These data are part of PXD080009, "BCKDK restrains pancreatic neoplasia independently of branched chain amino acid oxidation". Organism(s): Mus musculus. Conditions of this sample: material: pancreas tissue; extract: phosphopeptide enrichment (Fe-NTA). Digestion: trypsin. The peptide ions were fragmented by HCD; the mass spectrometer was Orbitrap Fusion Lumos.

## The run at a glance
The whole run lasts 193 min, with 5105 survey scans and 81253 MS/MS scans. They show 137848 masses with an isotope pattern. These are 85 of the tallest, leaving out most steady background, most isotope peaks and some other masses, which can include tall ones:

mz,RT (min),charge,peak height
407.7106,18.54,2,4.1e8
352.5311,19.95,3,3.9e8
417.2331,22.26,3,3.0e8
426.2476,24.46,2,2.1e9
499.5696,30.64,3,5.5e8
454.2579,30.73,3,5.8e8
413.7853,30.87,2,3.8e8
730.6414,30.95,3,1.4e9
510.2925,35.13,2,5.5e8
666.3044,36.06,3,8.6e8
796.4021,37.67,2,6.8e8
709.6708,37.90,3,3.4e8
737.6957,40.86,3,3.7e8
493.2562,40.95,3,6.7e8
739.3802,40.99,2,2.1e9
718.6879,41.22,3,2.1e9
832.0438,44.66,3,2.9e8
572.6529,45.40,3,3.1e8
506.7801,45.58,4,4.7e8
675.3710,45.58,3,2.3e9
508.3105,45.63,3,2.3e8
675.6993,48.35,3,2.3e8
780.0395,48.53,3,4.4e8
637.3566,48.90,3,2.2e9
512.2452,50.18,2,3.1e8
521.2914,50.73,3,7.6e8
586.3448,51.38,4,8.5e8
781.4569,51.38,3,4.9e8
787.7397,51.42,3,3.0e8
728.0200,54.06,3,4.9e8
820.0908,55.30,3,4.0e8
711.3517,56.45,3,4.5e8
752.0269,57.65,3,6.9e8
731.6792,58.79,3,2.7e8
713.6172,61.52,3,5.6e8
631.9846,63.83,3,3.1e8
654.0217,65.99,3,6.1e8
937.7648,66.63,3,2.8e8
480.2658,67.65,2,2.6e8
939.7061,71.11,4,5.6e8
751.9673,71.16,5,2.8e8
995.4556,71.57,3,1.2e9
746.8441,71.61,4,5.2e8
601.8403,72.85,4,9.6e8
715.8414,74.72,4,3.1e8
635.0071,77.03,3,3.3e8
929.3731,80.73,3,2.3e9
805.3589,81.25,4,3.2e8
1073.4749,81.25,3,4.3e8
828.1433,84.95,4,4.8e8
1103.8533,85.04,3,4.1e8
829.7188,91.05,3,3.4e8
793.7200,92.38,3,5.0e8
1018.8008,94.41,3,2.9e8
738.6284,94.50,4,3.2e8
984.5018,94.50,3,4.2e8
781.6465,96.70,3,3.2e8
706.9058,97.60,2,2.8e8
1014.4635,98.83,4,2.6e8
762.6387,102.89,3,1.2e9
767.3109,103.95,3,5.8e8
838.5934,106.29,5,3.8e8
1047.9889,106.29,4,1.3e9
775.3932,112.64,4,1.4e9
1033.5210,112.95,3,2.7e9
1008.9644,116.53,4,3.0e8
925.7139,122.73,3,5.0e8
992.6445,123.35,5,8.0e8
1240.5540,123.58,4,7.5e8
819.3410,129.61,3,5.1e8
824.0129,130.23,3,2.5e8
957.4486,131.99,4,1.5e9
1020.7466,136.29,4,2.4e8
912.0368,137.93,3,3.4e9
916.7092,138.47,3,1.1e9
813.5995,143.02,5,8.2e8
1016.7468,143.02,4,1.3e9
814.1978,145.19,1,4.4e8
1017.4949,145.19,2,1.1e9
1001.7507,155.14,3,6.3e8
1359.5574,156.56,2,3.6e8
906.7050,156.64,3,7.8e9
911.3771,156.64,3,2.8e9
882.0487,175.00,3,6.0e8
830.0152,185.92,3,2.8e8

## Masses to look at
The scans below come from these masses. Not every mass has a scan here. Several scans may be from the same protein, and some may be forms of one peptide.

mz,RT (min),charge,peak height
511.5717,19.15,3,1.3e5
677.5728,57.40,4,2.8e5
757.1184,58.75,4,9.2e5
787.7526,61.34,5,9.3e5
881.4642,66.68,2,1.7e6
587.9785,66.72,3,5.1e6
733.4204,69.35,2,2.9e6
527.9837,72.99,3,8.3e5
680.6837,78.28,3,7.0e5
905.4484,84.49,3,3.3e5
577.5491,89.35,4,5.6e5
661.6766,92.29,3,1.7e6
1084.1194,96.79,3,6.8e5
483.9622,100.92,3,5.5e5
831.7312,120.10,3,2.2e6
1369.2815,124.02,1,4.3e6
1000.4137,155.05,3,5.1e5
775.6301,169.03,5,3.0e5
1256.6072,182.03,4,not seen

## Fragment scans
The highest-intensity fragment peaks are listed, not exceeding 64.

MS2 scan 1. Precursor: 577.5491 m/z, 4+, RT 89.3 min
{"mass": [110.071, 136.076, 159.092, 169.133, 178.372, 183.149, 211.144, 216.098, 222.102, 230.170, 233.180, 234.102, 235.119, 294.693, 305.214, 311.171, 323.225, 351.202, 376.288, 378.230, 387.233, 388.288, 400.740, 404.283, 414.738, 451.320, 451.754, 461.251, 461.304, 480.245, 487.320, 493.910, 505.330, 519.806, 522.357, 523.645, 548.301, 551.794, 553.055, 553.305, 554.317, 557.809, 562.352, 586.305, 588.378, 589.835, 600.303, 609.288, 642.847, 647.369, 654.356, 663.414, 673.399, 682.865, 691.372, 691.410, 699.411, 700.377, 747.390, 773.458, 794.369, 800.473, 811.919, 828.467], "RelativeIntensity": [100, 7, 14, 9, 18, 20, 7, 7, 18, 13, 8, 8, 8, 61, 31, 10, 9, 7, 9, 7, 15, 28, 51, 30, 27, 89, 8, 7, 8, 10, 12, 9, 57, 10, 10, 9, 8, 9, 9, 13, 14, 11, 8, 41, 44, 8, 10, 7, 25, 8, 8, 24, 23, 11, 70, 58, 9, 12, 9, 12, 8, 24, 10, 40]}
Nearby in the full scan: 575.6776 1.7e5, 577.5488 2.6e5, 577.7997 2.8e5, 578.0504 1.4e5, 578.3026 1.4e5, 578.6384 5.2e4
Fragment annotation: 451.320 y1 +K(+304.21) | 588.378 y2 +H | 294.693 y2 2+ | 773.458 y4 +GQ | 387.233 y4 2+ | 451.754 y5 2+ +E | 551.794 y7 2+ +AE | 493.910 y10 3+ +PLS(+79.97) | 404.283 b1 +(+304.21)-V | 505.330 b2 +T | 691.410 b3 +W | 828.467 b4 +H | 414.738 b4 2+ | 519.806 b6 2+ +PL | 699.411 y3-NH3 | 586.305 y8-H3PO4 2+ | 642.847 y9-H3PO4 2+ | 691.372 y10-H3PO4 2+ | 487.320 b2-H2O | 673.399 b3-H2O | 554.317 b7-H3PO4 2+ | 589.835 b8-H3PO4 2+ | 654.356 b9-H3PO4 2+ | 747.390 b11-H3PO4 2+ | 376.288 a1 | 663.414 a3 | 800.473 a4 | 553.055 precursor-H3PO4 4+ | 183.149 internal PL-CO | 211.144 internal PL | 235.119 internal HP | 110.071 imm. H | 159.092 imm. W | 305.214 cleaved tag | 553.305 precursor-H3PO4 4+ M+1
Leading candidate: (+304.21)-VTWHPLS(+79.97)AEEGQHK(+304.21) (confident)
Protein: Collagen alpha-1(XIV) chain (Col14a1, Q80X19)

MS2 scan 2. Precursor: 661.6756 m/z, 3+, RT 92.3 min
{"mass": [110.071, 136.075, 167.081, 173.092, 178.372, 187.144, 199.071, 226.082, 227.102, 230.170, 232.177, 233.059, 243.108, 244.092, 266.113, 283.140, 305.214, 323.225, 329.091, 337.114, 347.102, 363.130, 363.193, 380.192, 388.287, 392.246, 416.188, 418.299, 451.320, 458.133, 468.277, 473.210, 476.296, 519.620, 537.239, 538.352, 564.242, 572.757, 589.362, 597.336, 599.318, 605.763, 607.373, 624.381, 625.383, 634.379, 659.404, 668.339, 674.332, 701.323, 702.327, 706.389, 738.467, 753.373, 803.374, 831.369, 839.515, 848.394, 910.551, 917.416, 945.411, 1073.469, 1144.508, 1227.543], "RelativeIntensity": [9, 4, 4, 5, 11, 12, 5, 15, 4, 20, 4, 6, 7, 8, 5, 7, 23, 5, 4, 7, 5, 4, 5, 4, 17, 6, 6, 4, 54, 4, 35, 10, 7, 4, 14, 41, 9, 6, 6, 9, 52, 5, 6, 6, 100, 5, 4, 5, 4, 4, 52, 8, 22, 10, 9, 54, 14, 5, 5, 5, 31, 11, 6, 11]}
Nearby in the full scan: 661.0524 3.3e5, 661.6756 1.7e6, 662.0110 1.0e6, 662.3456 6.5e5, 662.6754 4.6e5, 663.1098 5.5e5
Fragment annotation: 451.320 y1 +K(+304.21) | 538.352 y2 +S | 625.383 y3 +S | 738.467 y4 +I | 839.515 y5 +T | 910.551 y6 +A | 468.277 b1 +(+304.21)-Y | 599.318 b2 +M | 702.327 b3 +C | 831.369 b4 +E | 945.411 b5 +N | 1073.469 b6 +Q | 1144.508 b7 +A | 607.373 y3-H2O | 1227.543 b8-H2O | 674.332 a3 | 803.374 a4 | 917.416 a5 | 173.092 internal AT | 226.082 internal EN-H2O | 233.059 internal CE | 243.108 internal NQ | 244.092 internal EN | 329.091 internal CEN-H2O | 347.102 internal CEN | 136.075 imm. Y | 305.214 cleaved tag
Leading candidate: (+304.21)-YMCENQATISSK(+304.21) (confident)
Protein: Albumin (Alb, P07724)

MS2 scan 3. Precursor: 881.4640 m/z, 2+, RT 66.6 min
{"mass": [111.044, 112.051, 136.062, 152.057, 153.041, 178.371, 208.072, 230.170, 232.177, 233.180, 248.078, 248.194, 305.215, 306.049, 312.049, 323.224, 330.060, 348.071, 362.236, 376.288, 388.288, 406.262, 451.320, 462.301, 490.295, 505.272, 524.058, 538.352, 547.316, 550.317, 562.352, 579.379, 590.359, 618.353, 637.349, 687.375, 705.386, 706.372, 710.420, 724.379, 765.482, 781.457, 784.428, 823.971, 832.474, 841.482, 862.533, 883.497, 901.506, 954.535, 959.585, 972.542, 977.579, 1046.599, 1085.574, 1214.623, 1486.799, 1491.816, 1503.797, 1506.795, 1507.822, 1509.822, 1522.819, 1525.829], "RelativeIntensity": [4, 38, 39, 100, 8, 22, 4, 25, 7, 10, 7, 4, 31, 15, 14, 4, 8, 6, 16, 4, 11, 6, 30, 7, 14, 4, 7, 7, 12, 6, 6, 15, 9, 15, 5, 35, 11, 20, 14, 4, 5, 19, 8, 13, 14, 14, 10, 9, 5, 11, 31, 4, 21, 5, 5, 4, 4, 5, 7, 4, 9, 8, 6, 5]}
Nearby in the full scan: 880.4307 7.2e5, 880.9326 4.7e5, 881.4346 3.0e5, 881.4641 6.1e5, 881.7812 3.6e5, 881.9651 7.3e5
Fragment annotation: 451.320 y1 +K(+304.21) | 579.379 y2 +Q | 710.420 y3 +M | 781.457 y4 +A | 977.579 y6 +PV | 362.236 b1 +(+304.21)-G | 490.295 b2 +Q | 547.316 b3 +G | 618.353 b4 +A | 562.352 y2-NH3 | 1046.599 y7-H3PO4 | 687.375 b5-H3PO4 | 784.428 b6-H3PO4 | 883.497 b7-H3PO4 | 954.535 b8-H3PO4 | 1085.574 b9-H3PO4 | 462.301 a2 | 590.359 a4 | 832.474 precursor-H3PO4 2+ | 305.215 cleaved tag
Leading candidate: (+304.21)-GQGAS(+79.97)PVAMQK(+304.21) (confident)
Protein: Vinculin (Vcl, Q64727)

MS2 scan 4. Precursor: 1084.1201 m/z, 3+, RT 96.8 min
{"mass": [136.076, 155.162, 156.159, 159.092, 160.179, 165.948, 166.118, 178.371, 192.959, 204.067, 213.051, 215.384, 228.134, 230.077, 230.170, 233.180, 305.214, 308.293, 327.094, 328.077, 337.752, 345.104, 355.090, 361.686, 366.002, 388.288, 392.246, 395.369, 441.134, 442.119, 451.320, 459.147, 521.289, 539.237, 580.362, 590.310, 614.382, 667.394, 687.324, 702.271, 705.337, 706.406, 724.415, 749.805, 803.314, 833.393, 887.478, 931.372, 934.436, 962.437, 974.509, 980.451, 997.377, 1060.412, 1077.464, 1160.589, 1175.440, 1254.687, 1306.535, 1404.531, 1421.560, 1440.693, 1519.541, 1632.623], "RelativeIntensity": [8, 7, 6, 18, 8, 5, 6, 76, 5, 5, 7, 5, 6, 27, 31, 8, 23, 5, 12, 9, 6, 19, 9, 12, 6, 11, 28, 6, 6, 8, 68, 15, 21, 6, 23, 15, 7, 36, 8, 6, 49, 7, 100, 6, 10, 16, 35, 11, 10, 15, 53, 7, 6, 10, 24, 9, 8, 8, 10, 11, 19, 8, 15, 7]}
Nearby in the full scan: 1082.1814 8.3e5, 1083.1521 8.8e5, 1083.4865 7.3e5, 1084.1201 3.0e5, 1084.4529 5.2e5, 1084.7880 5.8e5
Fragment annotation: 451.320 y1 +K(+304.21) | 580.362 y2 +E | 667.394 y3 +S | 724.415 y4 +G | 887.478 y5 +Y | 974.509 y6 +S | 1160.589 y7 +W | 392.246 b1 +(+304.21)-S | 521.289 b2 +E | 803.314 b4 +S(+79.97)D | 931.372 b5 +Q | 1060.412 b6 +E | 1175.440 b7 +D | 1519.541 b10 +NDD | 1632.623 b11 +I | 706.406 y4-H2O | 590.310 b3-H3PO4 | 705.337 b4-H3PO4 | 833.393 b5-H3PO4 | 962.437 b6-H3PO4 | 1077.464 b7-H3PO4 | 1306.535 b9-H3PO4 | 1421.560 b10-H3PO4 | 228.134 internal IN | 230.077 internal DN | 345.104 internal DND | 459.147 internal NDND | 136.076 imm. Y | 159.092 imm. W | 305.214 cleaved tag
Leading candidate: (+304.21)-SES(+79.97)DQEDNDDINDNDWSYGSEK(+304.21) (confident)
Protein: Ataxin-7-like protein 3 (Atxn7l3, A2AWT3)

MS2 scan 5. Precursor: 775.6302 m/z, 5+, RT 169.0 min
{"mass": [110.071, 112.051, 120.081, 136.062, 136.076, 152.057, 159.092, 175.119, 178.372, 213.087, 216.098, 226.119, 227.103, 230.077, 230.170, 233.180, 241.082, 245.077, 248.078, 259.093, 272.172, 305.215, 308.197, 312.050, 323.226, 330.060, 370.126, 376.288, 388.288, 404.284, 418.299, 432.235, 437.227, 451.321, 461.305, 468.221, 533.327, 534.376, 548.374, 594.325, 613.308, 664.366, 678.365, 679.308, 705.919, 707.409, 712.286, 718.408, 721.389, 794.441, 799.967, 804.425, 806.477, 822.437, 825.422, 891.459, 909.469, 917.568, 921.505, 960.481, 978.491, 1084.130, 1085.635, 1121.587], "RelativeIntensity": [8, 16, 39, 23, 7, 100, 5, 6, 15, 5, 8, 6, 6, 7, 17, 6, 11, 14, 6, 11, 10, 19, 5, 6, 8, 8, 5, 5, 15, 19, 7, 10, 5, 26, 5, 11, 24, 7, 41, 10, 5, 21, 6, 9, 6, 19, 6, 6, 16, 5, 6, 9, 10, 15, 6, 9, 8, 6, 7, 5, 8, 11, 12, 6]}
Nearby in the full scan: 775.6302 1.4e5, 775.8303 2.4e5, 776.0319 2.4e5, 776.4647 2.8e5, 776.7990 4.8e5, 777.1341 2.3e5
Fragment annotation: 451.321 y1 +K(+304.21) | 534.376 y4 2+ +AIK(+304.21) | 799.967 y9 2+ | 594.325 b3 +(+304.21)-MTG | 707.409 b4 +L | 806.477 b5 +V | 921.505 b6 +D | 1121.587 b8 +EA | 305.215 cleaved tag
Leading candidate: (+304.21)-MTGLVDEAIDTK(+304.21)S(+79.97)LLDASEEAIK(+304.21)K(+304.21) (possible); else (+304.21)-MTGLVDEAIDT(+79.97)K(+304.21)SLLDASEEAIK(+304.21)K(+304.21) (unlikely); else (+304.21)-MTGLVDEAIDTK(+304.21)SLLDAS(+79.97)EEAIK(+304.21)K(+304.21) (unlikely)
Localization is not certain.
Protein: Vinculin (Vcl, Q64727)

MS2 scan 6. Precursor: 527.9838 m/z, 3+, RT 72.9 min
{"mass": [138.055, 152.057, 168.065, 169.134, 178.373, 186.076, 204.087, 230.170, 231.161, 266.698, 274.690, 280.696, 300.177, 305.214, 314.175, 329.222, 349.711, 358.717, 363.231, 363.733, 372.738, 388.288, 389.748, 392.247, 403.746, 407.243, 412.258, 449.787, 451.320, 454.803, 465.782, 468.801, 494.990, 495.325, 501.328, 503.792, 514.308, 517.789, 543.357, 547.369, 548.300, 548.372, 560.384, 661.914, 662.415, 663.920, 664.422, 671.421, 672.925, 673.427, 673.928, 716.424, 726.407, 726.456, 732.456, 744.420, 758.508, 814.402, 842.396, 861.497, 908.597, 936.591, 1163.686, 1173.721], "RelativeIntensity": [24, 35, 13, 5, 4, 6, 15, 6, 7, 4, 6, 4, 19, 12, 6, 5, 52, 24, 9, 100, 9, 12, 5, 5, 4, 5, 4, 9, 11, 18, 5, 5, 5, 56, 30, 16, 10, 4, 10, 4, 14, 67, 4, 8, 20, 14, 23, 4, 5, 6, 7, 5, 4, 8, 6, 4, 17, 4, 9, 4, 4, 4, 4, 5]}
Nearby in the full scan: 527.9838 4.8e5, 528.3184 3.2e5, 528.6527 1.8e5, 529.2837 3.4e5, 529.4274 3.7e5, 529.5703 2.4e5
Fragment annotation: 451.320 y1 +K(+304.21) | 548.372 y2 +P | 274.690 y2 2+ | 758.508 y4 +PL | 231.161 b1 2+ +(+304.21)-R | 560.384 b2 +V | 280.696 b2 2+ | 329.222 b3 2+ +P | 517.789 b6 2+ +S(+79.97)PL | 543.357 b2-NH3 | 726.456 b4-H3PO4 | 363.733 b4-H3PO4 2+ | 412.258 b5-H3PO4 2+ | 936.591 b6-H3PO4 | 468.801 b6-H3PO4 2+ | 495.325 precursor-H3PO4 3+ | 305.214 cleaved tag
Leading candidate: (+304.21)-RVPS(+79.97)PLPK(+304.21) (confident)
Protein: Ubiquitin-associated domain-containing protein 1 (Ubac1, Q8VDI7)

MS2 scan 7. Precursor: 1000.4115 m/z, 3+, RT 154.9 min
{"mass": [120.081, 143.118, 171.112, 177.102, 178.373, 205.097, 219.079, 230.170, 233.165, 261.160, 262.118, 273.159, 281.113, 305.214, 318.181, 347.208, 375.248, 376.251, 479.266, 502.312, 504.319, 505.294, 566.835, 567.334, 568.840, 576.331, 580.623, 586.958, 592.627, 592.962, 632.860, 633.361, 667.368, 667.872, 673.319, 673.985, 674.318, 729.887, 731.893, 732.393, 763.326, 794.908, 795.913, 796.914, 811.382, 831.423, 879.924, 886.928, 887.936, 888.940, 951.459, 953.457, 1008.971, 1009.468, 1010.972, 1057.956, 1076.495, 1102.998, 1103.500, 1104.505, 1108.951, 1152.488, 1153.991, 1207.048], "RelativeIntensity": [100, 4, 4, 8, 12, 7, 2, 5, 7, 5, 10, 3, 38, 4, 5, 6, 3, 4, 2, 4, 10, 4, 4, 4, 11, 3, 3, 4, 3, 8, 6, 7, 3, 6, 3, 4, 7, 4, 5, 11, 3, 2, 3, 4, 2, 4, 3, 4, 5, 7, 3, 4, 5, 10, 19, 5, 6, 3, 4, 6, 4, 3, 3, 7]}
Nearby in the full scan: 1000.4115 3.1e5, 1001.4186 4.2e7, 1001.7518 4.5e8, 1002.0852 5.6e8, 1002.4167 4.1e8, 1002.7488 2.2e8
Fragment annotation: -
Leading candidate: not identified

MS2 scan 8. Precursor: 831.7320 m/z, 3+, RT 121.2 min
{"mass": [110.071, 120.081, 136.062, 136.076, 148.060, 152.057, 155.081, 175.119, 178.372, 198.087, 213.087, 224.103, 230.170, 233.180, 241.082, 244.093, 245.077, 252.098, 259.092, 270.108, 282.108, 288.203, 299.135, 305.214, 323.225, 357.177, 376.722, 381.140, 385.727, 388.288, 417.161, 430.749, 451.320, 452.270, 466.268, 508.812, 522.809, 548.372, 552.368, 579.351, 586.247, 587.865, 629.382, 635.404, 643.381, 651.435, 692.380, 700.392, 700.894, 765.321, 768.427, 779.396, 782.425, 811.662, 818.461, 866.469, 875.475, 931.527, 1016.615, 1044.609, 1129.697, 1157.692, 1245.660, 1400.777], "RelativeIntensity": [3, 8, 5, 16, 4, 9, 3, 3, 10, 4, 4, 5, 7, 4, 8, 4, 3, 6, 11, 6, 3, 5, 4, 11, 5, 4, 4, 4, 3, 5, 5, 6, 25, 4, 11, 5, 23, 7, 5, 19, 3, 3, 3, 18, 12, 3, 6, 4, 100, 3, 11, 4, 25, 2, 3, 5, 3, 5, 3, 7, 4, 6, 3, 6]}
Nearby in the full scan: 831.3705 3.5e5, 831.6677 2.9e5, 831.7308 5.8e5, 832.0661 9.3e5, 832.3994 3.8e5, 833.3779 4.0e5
Fragment annotation: 148.060 y1 +E | 430.749 b5 2+ | 931.527 b6 +A | 466.268 b6 2+ | 1044.609 b7 +L | 522.809 b7 2+ | 1157.692 b8 +L | 579.351 b8 2+ | 643.381 b9 2+ +Q | 1400.777 b10 +D | 700.894 b10 2+ | 782.425 b11 2+ +Y | 875.475 b13 2+ +VS | 259.092 y2-H2O | 417.161 y4-H3PO4 | 692.380 b10-NH3 2+ | 866.469 b13-H2O 2+ | 1016.615 a7 | 1129.697 a8 | 244.093 internal QD | 357.177 internal LQD | 136.076 imm. Y | 305.214 cleaved tag
Leading candidate: (+304.21)-RAEAQALLQDYVSTQS(+79.97)AEE (possible); else (+304.21)-RAEAQALLQDYVS(+79.97)TQSAEE (unlikely); else (+304.21)-RAEAQALLQDYVST(+79.97)QSAEE (unlikely)
Localization is not certain.
Protein: Alanyl-tRNA editing protein Aarsd1 (Aarsd1, Q3THG9)

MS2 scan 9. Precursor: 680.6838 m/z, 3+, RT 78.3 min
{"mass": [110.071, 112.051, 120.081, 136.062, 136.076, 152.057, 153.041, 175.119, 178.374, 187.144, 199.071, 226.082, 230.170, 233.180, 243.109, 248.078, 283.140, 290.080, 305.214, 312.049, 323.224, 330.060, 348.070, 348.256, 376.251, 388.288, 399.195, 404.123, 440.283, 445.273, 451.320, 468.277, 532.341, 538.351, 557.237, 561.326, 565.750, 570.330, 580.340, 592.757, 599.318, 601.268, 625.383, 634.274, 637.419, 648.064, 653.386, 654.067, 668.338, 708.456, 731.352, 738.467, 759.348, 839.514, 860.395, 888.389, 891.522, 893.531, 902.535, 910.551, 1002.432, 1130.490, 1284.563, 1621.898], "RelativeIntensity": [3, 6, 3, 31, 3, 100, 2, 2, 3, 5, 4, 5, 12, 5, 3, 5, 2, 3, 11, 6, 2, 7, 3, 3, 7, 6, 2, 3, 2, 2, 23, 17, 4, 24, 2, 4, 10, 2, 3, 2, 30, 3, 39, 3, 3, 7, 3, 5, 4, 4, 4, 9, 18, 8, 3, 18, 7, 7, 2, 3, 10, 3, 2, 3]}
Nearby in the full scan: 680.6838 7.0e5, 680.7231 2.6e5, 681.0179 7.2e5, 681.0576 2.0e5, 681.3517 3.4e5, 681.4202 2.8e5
Against scan 2, the neutral mass is about 57.02 Da heavier. Recurring here: scan 2's b1, b2, y1, y2, y3, y4, y5 and y6. Moved by the same mass: scan 2's b3 to 759.348, b4 to 888.389, b5 to 1002.432, b6 to 1130.490.
Fragment annotation: 451.320 y1 +K(+304.21) | 538.351 y2 +S | 625.383 y3 +S | 738.467 y4 +I | 839.514 y5 +T | 910.551 y6 +A | 468.277 b1 +(+304.21)-Y | 599.318 b2 +M | 759.348 b3 +C(+57.02) | 888.389 b4 +E | 1002.432 b5 +N | 1130.490 b6 +Q | 893.531 y6-NH3 | 1284.563 b8-H2O | 440.283 a1 | 731.352 a3 | 860.395 a4 | 243.109 internal NQ | 290.080 internal C(+57.02)E | 404.123 internal C(+57.02)EN | 136.076 imm. Y | 305.214 cleaved tag
Leading candidate: (+304.21)-YMC(+57.02)ENQATISSK(+304.21) (confident)
Protein: Albumin (Alb, P07724)

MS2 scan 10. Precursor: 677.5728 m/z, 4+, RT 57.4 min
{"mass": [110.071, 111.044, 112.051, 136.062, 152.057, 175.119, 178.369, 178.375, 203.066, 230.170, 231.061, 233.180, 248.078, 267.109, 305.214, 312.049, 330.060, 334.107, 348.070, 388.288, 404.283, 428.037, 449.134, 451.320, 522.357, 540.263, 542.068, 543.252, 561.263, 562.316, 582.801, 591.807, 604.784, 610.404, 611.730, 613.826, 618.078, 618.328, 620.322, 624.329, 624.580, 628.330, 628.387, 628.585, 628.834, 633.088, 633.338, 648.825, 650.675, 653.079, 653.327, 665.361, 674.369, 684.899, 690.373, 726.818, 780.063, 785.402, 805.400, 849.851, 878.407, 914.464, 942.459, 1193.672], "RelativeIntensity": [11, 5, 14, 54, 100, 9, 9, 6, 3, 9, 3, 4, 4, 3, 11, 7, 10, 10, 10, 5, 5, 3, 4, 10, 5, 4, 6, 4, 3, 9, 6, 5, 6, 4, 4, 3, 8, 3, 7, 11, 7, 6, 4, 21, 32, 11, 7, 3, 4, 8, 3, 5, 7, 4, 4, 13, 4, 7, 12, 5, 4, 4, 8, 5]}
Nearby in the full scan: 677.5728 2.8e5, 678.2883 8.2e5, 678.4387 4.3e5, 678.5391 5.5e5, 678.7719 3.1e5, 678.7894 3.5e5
Fragment annotation: -
Leading candidate: unassigned

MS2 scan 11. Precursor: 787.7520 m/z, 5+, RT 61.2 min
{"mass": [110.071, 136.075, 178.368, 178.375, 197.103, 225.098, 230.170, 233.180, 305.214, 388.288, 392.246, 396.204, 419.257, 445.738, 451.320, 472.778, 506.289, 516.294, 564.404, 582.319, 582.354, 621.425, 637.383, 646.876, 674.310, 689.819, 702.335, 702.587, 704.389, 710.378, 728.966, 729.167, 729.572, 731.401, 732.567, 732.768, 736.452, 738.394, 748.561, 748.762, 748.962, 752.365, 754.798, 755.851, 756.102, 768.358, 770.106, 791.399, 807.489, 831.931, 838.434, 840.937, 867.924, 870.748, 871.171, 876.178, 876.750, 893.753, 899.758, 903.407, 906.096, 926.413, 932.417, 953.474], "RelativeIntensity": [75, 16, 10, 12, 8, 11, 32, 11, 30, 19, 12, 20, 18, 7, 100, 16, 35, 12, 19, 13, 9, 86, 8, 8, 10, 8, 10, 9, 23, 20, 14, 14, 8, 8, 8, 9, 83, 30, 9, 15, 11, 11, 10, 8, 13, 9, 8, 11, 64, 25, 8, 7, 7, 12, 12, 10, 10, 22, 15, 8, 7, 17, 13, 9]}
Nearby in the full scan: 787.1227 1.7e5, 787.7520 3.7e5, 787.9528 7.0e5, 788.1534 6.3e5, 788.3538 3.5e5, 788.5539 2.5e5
Fragment annotation: 451.320 y1 +K(+304.21) | 564.404 y2 +L | 621.425 y3 +G | 736.452 y4 +D | 807.489 y5 +A | 472.778 y6 2+ +H | 516.294 y7 2+ +S | 392.246 b1 +(+304.21)-S | 506.289 b2 +N | 731.401 b4 +PQ | 582.354 b5 2+ +K(+304.21) | 646.876 b6 2+ +E | 704.389 b7 2+ +D | 831.931 b10-H3PO4 2+ | 197.103 internal SH-CO | 225.098 internal SH | 110.071 imm. H | 305.214 cleaved tag
Leading candidate: (+304.21)-SNPQK(+304.21)EDS(+79.97)ADEHRS(+79.97)S(+79.97)EEESHADGLK(+304.21) (possible); else (+304.21)-SNPQK(+304.21)EDSADEHRS(+79.97)S(+79.97)EEES(+79.97)HADGLK(+304.21) (unlikely); else (+304.21)-SNPQK(+304.21)EDS(+79.97)ADEHRS(+79.97)SEEES(+79.97)HADGLK(+304.21) (unlikely); else (+304.21)-SNPQK(+304.21)EDS(+79.97)ADEHRSS(+79.97)EEES(+79.97)HADGLK(+304.21) (unlikely)
Localization is not certain.
Protein: Zinc finger and SCAN domain-containing protein 21 (Zscan21, Q07231)

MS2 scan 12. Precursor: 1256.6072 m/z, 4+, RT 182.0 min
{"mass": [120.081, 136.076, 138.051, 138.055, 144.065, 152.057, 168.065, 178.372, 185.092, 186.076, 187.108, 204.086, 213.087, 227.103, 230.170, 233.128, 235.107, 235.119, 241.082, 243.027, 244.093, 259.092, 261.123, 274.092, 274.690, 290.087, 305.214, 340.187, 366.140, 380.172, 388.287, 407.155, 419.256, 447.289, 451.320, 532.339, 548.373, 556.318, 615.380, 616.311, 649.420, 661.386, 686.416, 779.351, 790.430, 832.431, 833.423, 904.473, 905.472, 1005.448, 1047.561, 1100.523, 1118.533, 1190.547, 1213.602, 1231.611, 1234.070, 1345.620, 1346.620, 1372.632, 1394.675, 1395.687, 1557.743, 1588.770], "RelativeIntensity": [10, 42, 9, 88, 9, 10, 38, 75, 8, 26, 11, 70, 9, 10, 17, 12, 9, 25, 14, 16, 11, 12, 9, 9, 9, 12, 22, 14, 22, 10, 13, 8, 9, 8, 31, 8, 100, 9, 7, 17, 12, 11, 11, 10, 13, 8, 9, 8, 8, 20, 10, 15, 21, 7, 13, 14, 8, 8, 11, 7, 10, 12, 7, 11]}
Fragment annotation: 451.320 y1 +K(+304.21) | 548.373 y2 +P | 274.690 y2 2+ | 649.420 y3 +T | 235.119 b2 +HP | 779.351 b6 | 1005.448 b8 +PE | 1118.533 b9 +L | 1231.611 b10 +L | 616.311 b10 2+ | 1394.675 b11 +Y | 1557.743 b12 +Y | 380.172 b3-H2O | 1100.523 b9-H2O | 1213.602 b10-H2O | 340.187 internal PEL | 407.155 internal YNE | 120.081 imm. F | 136.076 imm. Y | 305.214 cleaved tag | 1395.687 b11 M+1
Leading candidate: HPYFYAPELLYYAEQYNEILTQC(+57.02)C(+57.02)AEADK(+304.21)ESC(+57.02)LTPK(+304.21) (probable)
Protein: Albumin (Alb, P07724)

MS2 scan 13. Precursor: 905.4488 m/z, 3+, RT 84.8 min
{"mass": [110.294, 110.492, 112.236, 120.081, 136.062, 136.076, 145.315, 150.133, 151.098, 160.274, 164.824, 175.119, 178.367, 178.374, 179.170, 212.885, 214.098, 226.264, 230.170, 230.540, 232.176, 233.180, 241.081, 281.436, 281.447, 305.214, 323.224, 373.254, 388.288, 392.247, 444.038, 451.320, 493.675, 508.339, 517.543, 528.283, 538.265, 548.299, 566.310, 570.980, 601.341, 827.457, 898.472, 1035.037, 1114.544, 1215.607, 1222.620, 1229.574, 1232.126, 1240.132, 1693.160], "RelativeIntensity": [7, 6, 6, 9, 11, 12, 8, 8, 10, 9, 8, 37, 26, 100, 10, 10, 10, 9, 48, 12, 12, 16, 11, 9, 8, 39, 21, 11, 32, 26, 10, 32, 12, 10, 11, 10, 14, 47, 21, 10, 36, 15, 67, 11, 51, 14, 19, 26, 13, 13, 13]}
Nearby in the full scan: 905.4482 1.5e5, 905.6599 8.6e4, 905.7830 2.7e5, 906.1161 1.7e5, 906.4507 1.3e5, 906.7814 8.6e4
Fragment annotation: 175.119 y1 +R | 601.341 y6 | 898.472 y9 +PAE | 1114.544 y11 +SE | 1229.574 y12 +D | 1035.037 y16 2+ | 392.247 b1 +(+304.21)-S | 548.299 b3-H3PO4 | 120.081 imm. F | 136.076 imm. Y | 305.214 cleaved tag
Leading candidate: (+304.21)-SSS(+79.97)PYFK(+304.21)DSEPAEAGGIQR (possible); else (+304.21)-SSSPY(+79.97)FK(+304.21)DSEPAEAGGIQR (unlikely); else (+304.21)-SS(+79.97)SPYFK(+304.21)DSEPAEAGGIQR (unlikely)
Localization is not certain.
Protein: Sorting nexin-9 (Snx9, Q91VH2)

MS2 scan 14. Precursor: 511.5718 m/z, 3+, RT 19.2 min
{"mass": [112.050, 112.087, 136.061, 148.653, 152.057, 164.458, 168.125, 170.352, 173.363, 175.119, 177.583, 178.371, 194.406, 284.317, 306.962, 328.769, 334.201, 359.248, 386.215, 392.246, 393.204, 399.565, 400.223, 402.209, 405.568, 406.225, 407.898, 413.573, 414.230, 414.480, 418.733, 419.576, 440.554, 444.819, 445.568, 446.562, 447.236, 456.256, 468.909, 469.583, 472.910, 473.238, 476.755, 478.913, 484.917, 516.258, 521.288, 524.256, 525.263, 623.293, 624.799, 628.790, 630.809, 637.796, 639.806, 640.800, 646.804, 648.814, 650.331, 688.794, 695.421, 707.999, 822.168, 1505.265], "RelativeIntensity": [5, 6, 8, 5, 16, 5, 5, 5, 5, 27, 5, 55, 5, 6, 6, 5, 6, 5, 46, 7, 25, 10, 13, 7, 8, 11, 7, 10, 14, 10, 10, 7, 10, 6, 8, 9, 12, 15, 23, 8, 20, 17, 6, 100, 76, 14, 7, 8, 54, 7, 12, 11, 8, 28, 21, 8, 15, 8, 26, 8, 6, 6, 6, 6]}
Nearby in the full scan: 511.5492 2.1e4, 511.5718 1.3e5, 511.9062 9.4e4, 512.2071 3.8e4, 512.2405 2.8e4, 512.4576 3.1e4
Fragment annotation: 175.119 y1 +R | 386.215 y3 +PN | 392.246 b1 +(+304.21)-S | 521.288 b2 +E | 650.331 b3 +E | 447.236 b5 2+ +SR | 393.204 y7-H3PO4 2+ | 525.263 b7-H3PO4 2+ | 630.809 b9-H3PO4 2+ | 478.913 precursor-H3PO4 3+ | 112.087 imm. R-NH3
Leading candidate: (+304.21)-SEESRSS(+79.97)PNR (likely); else (+304.21)-SEESRS(+79.97)SPNR (unlikely)
Localization is not certain.
Protein: DNA replication licensing factor MCM4 (Mcm4, P49717)

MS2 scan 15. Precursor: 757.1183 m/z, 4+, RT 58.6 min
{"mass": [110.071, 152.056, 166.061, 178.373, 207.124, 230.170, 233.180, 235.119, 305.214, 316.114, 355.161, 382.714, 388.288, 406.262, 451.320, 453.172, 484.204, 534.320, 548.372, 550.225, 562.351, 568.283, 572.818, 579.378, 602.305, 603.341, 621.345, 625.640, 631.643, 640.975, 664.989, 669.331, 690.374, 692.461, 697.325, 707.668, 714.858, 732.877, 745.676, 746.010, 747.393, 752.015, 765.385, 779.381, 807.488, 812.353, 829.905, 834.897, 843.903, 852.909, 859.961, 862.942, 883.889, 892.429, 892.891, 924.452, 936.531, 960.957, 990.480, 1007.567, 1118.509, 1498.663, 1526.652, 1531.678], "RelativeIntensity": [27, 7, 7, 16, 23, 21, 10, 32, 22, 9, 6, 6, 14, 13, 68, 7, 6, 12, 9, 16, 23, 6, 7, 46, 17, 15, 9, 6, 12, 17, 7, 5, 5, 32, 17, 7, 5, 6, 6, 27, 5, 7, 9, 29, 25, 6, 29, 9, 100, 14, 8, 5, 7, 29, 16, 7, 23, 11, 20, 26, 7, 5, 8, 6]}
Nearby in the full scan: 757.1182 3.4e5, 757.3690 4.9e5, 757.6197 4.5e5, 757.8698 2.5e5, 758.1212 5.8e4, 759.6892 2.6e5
Fragment annotation: 451.320 y1 +K(+304.21) | 579.378 y2 +Q | 692.461 y3 +L | 807.488 y4 +D | 936.531 y5 +E | 1007.567 y6 +A | 572.818 y7 2+ +H | 621.345 y8 2+ +P | 862.942 y12 2+ | 406.262 b1 +(+304.21)-T | 534.320 b2 +Q | 892.891 b13 2+ | 562.351 y2-NH3 | 603.341 b3-H3PO4 | 690.374 b4-H3PO4 | 747.393 b5-H3PO4 | 990.480 b7-H3PO4 | 602.305 b9-H3PO4 2+ | 714.858 b11-H3PO4 2+ | 779.381 b12-H3PO4 2+ | 843.903 b13-H3PO4 2+ | 883.889 b13-H2O 2+ | 892.429 b14-H3PO4 2+ | 960.957 b15-H3PO4 2+ | 1118.509 b18-H3PO4 2+ | 207.124 internal PH-CO | 235.119 internal PH | 316.114 internal AED | 355.161 internal PQE | 453.172 internal HAED | 484.204 internal PQEE | 550.225 internal PHAED | 110.071 imm. H | 305.214 cleaved tag
Leading candidate: (+304.21)-TQS(+79.97)SGQDGRPQEEPHAEDLQK(+304.21) (likely); else (+304.21)-TQSS(+79.97)GQDGRPQEEPHAEDLQK(+304.21) (unlikely)
Localization is not certain.
Protein: Phosphatidylinositol 4-phosphate 5-kinase type-1 gamma (Pip5k1c, O70161)

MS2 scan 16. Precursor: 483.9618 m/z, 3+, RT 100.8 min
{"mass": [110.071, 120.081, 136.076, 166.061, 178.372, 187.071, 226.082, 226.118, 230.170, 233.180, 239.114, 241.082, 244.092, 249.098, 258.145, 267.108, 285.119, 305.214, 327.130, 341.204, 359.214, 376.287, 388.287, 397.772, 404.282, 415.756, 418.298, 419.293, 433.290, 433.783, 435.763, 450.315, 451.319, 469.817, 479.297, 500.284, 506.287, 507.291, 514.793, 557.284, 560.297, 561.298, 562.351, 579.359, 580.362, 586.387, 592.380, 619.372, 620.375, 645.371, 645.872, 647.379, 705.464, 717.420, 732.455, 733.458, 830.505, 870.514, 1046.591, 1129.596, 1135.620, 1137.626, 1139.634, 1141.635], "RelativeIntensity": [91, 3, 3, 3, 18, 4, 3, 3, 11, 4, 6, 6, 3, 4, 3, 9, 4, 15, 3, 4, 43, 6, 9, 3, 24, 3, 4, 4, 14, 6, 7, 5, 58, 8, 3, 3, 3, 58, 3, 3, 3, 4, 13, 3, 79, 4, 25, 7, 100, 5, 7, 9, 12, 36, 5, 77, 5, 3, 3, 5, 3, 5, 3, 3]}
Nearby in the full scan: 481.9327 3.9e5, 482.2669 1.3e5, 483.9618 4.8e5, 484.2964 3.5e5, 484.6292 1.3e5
Fragment annotation: 451.319 y1 +K(+304.21) | 580.362 y2 +E | 717.420 y3 +H | 359.214 y3 2+ | 830.505 y4 +L | 415.756 y4 2+ | 1046.591 y6 +CL | 404.282 b1 +(+304.21)-V | 507.291 b2 +C | 620.375 b3 +L | 733.458 b4 +L | 870.514 b5 +H | 435.763 b5 2+ | 500.284 b6 2+ +E | 562.351 y2-H2O | 514.793 y6-H2O 2+ | 376.287 a1 | 479.297 a2 | 592.380 a3 | 705.464 a4 | 239.114 internal HE-CO | 249.098 internal HE-H2O | 267.108 internal HE | 110.071 imm. H | 305.214 cleaved tag
Leading candidate: (+304.21)-VCLLHEK(+304.21) (confident)
Protein: Albumin (Alb, P07724)

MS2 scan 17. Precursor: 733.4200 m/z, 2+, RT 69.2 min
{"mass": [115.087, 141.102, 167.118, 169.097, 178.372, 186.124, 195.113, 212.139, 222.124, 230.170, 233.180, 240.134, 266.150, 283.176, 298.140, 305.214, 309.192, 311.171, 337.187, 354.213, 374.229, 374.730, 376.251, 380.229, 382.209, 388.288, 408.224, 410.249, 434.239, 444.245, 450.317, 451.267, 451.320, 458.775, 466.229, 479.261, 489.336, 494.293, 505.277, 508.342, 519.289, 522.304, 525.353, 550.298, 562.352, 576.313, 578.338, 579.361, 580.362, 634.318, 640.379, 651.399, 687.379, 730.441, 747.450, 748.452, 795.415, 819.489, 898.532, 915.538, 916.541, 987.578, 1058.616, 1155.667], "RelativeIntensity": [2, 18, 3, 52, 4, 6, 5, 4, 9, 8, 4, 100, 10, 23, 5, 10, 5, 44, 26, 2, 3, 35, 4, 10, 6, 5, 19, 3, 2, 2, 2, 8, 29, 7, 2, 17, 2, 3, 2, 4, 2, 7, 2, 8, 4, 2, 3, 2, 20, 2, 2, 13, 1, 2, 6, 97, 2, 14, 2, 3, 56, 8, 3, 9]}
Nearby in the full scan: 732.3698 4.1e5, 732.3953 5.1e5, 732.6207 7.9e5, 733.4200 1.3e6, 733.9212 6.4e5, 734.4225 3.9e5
Fragment annotation: 550.298 y4 | 819.489 b5 | 916.541 b6 +P | 898.532 b6-H2O | 305.214 cleaved tag
Leading candidate: (+304.21)-LNVTSPDLFR (possible)
Protein: Laminin subunit alpha-5 (Lama5, Q61001), if the peptide is right

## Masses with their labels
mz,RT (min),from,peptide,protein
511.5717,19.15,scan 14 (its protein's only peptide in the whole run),(+304.21)-SEESRSS(+79.97)PNR (site uncertain),Mcm4 (rests on one peptide)
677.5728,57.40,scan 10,unknown,-
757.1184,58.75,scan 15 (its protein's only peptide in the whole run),(+304.21)-TQS(+79.97)SGQDGRPQEEPHAEDLQK(+304.21) (site uncertain),Pip5k1c (rests on one peptide)
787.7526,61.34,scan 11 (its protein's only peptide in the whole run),(+304.21)-SNPQK(+304.21)EDS(+79.97)ADEHRS(+79.97)S(+79.97)EEESHADGLK(+304.21) (site uncertain),Zscan21 (rests on one peptide)
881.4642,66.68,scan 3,(+304.21)-GQGAS(+79.97)PVAMQK(+304.21),Vcl
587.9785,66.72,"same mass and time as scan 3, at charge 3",(+304.21)-GQGAS(+79.97)PVAMQK(+304.21),Vcl
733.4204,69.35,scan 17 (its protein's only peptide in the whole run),(+304.21)-LNVTSPDLFR (only a guess),"Lama5, if the peptide is right (rests on one peptide)"
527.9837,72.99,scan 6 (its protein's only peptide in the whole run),(+304.21)-RVPS(+79.97)PLPK(+304.21),Ubac1 (rests on one peptide)
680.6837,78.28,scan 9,(+304.21)-YMC(+57.02)ENQATISSK(+304.21),Alb
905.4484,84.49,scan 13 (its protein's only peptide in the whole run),(+304.21)-SSS(+79.97)PYFK(+304.21)DSEPAEAGGIQR (site uncertain),Snx9 (rests on one peptide)
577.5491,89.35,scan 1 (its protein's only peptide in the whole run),(+304.21)-VTWHPLS(+79.97)AEEGQHK(+304.21),Col14a1 (rests on one peptide)
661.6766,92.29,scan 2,(+304.21)-YMCENQATISSK(+304.21),Alb
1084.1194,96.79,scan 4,(+304.21)-SES(+79.97)DQEDNDDINDNDWSYGSEK(+304.21),Atxn7l3
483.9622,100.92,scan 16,(+304.21)-VCLLHEK(+304.21),Alb
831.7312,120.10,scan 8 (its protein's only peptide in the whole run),(+304.21)-RAEAQALLQDYVSTQS(+79.97)AEE (site uncertain),Aarsd1 (rests on one peptide)
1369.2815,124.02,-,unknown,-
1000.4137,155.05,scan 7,unknown,-
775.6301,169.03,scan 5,(+304.21)-MTGLVDEAIDTK(+304.21)S(+79.97)LLDASEEAIK(+304.21)K(+304.21) (site uncertain),Vcl
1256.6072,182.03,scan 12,HPYFYAPELLYYAEQYNEILTQC(+57.02)C(+57.02)AEADK(+304.21)ESC(+57.02)LTPK(+304.21),Alb

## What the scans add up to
- Scans 2, 9, 12 and 16: 3 peptides of Albumin (Alb, P07724). These scans cover residues 170-205, 287-298 and 484-490 of its 608 residues.
- Scans 3 and 5: 2 peptides of Vinculin (Vcl, Q64727). These scans cover residues 342-352 and 709-732 of its 1066 residues.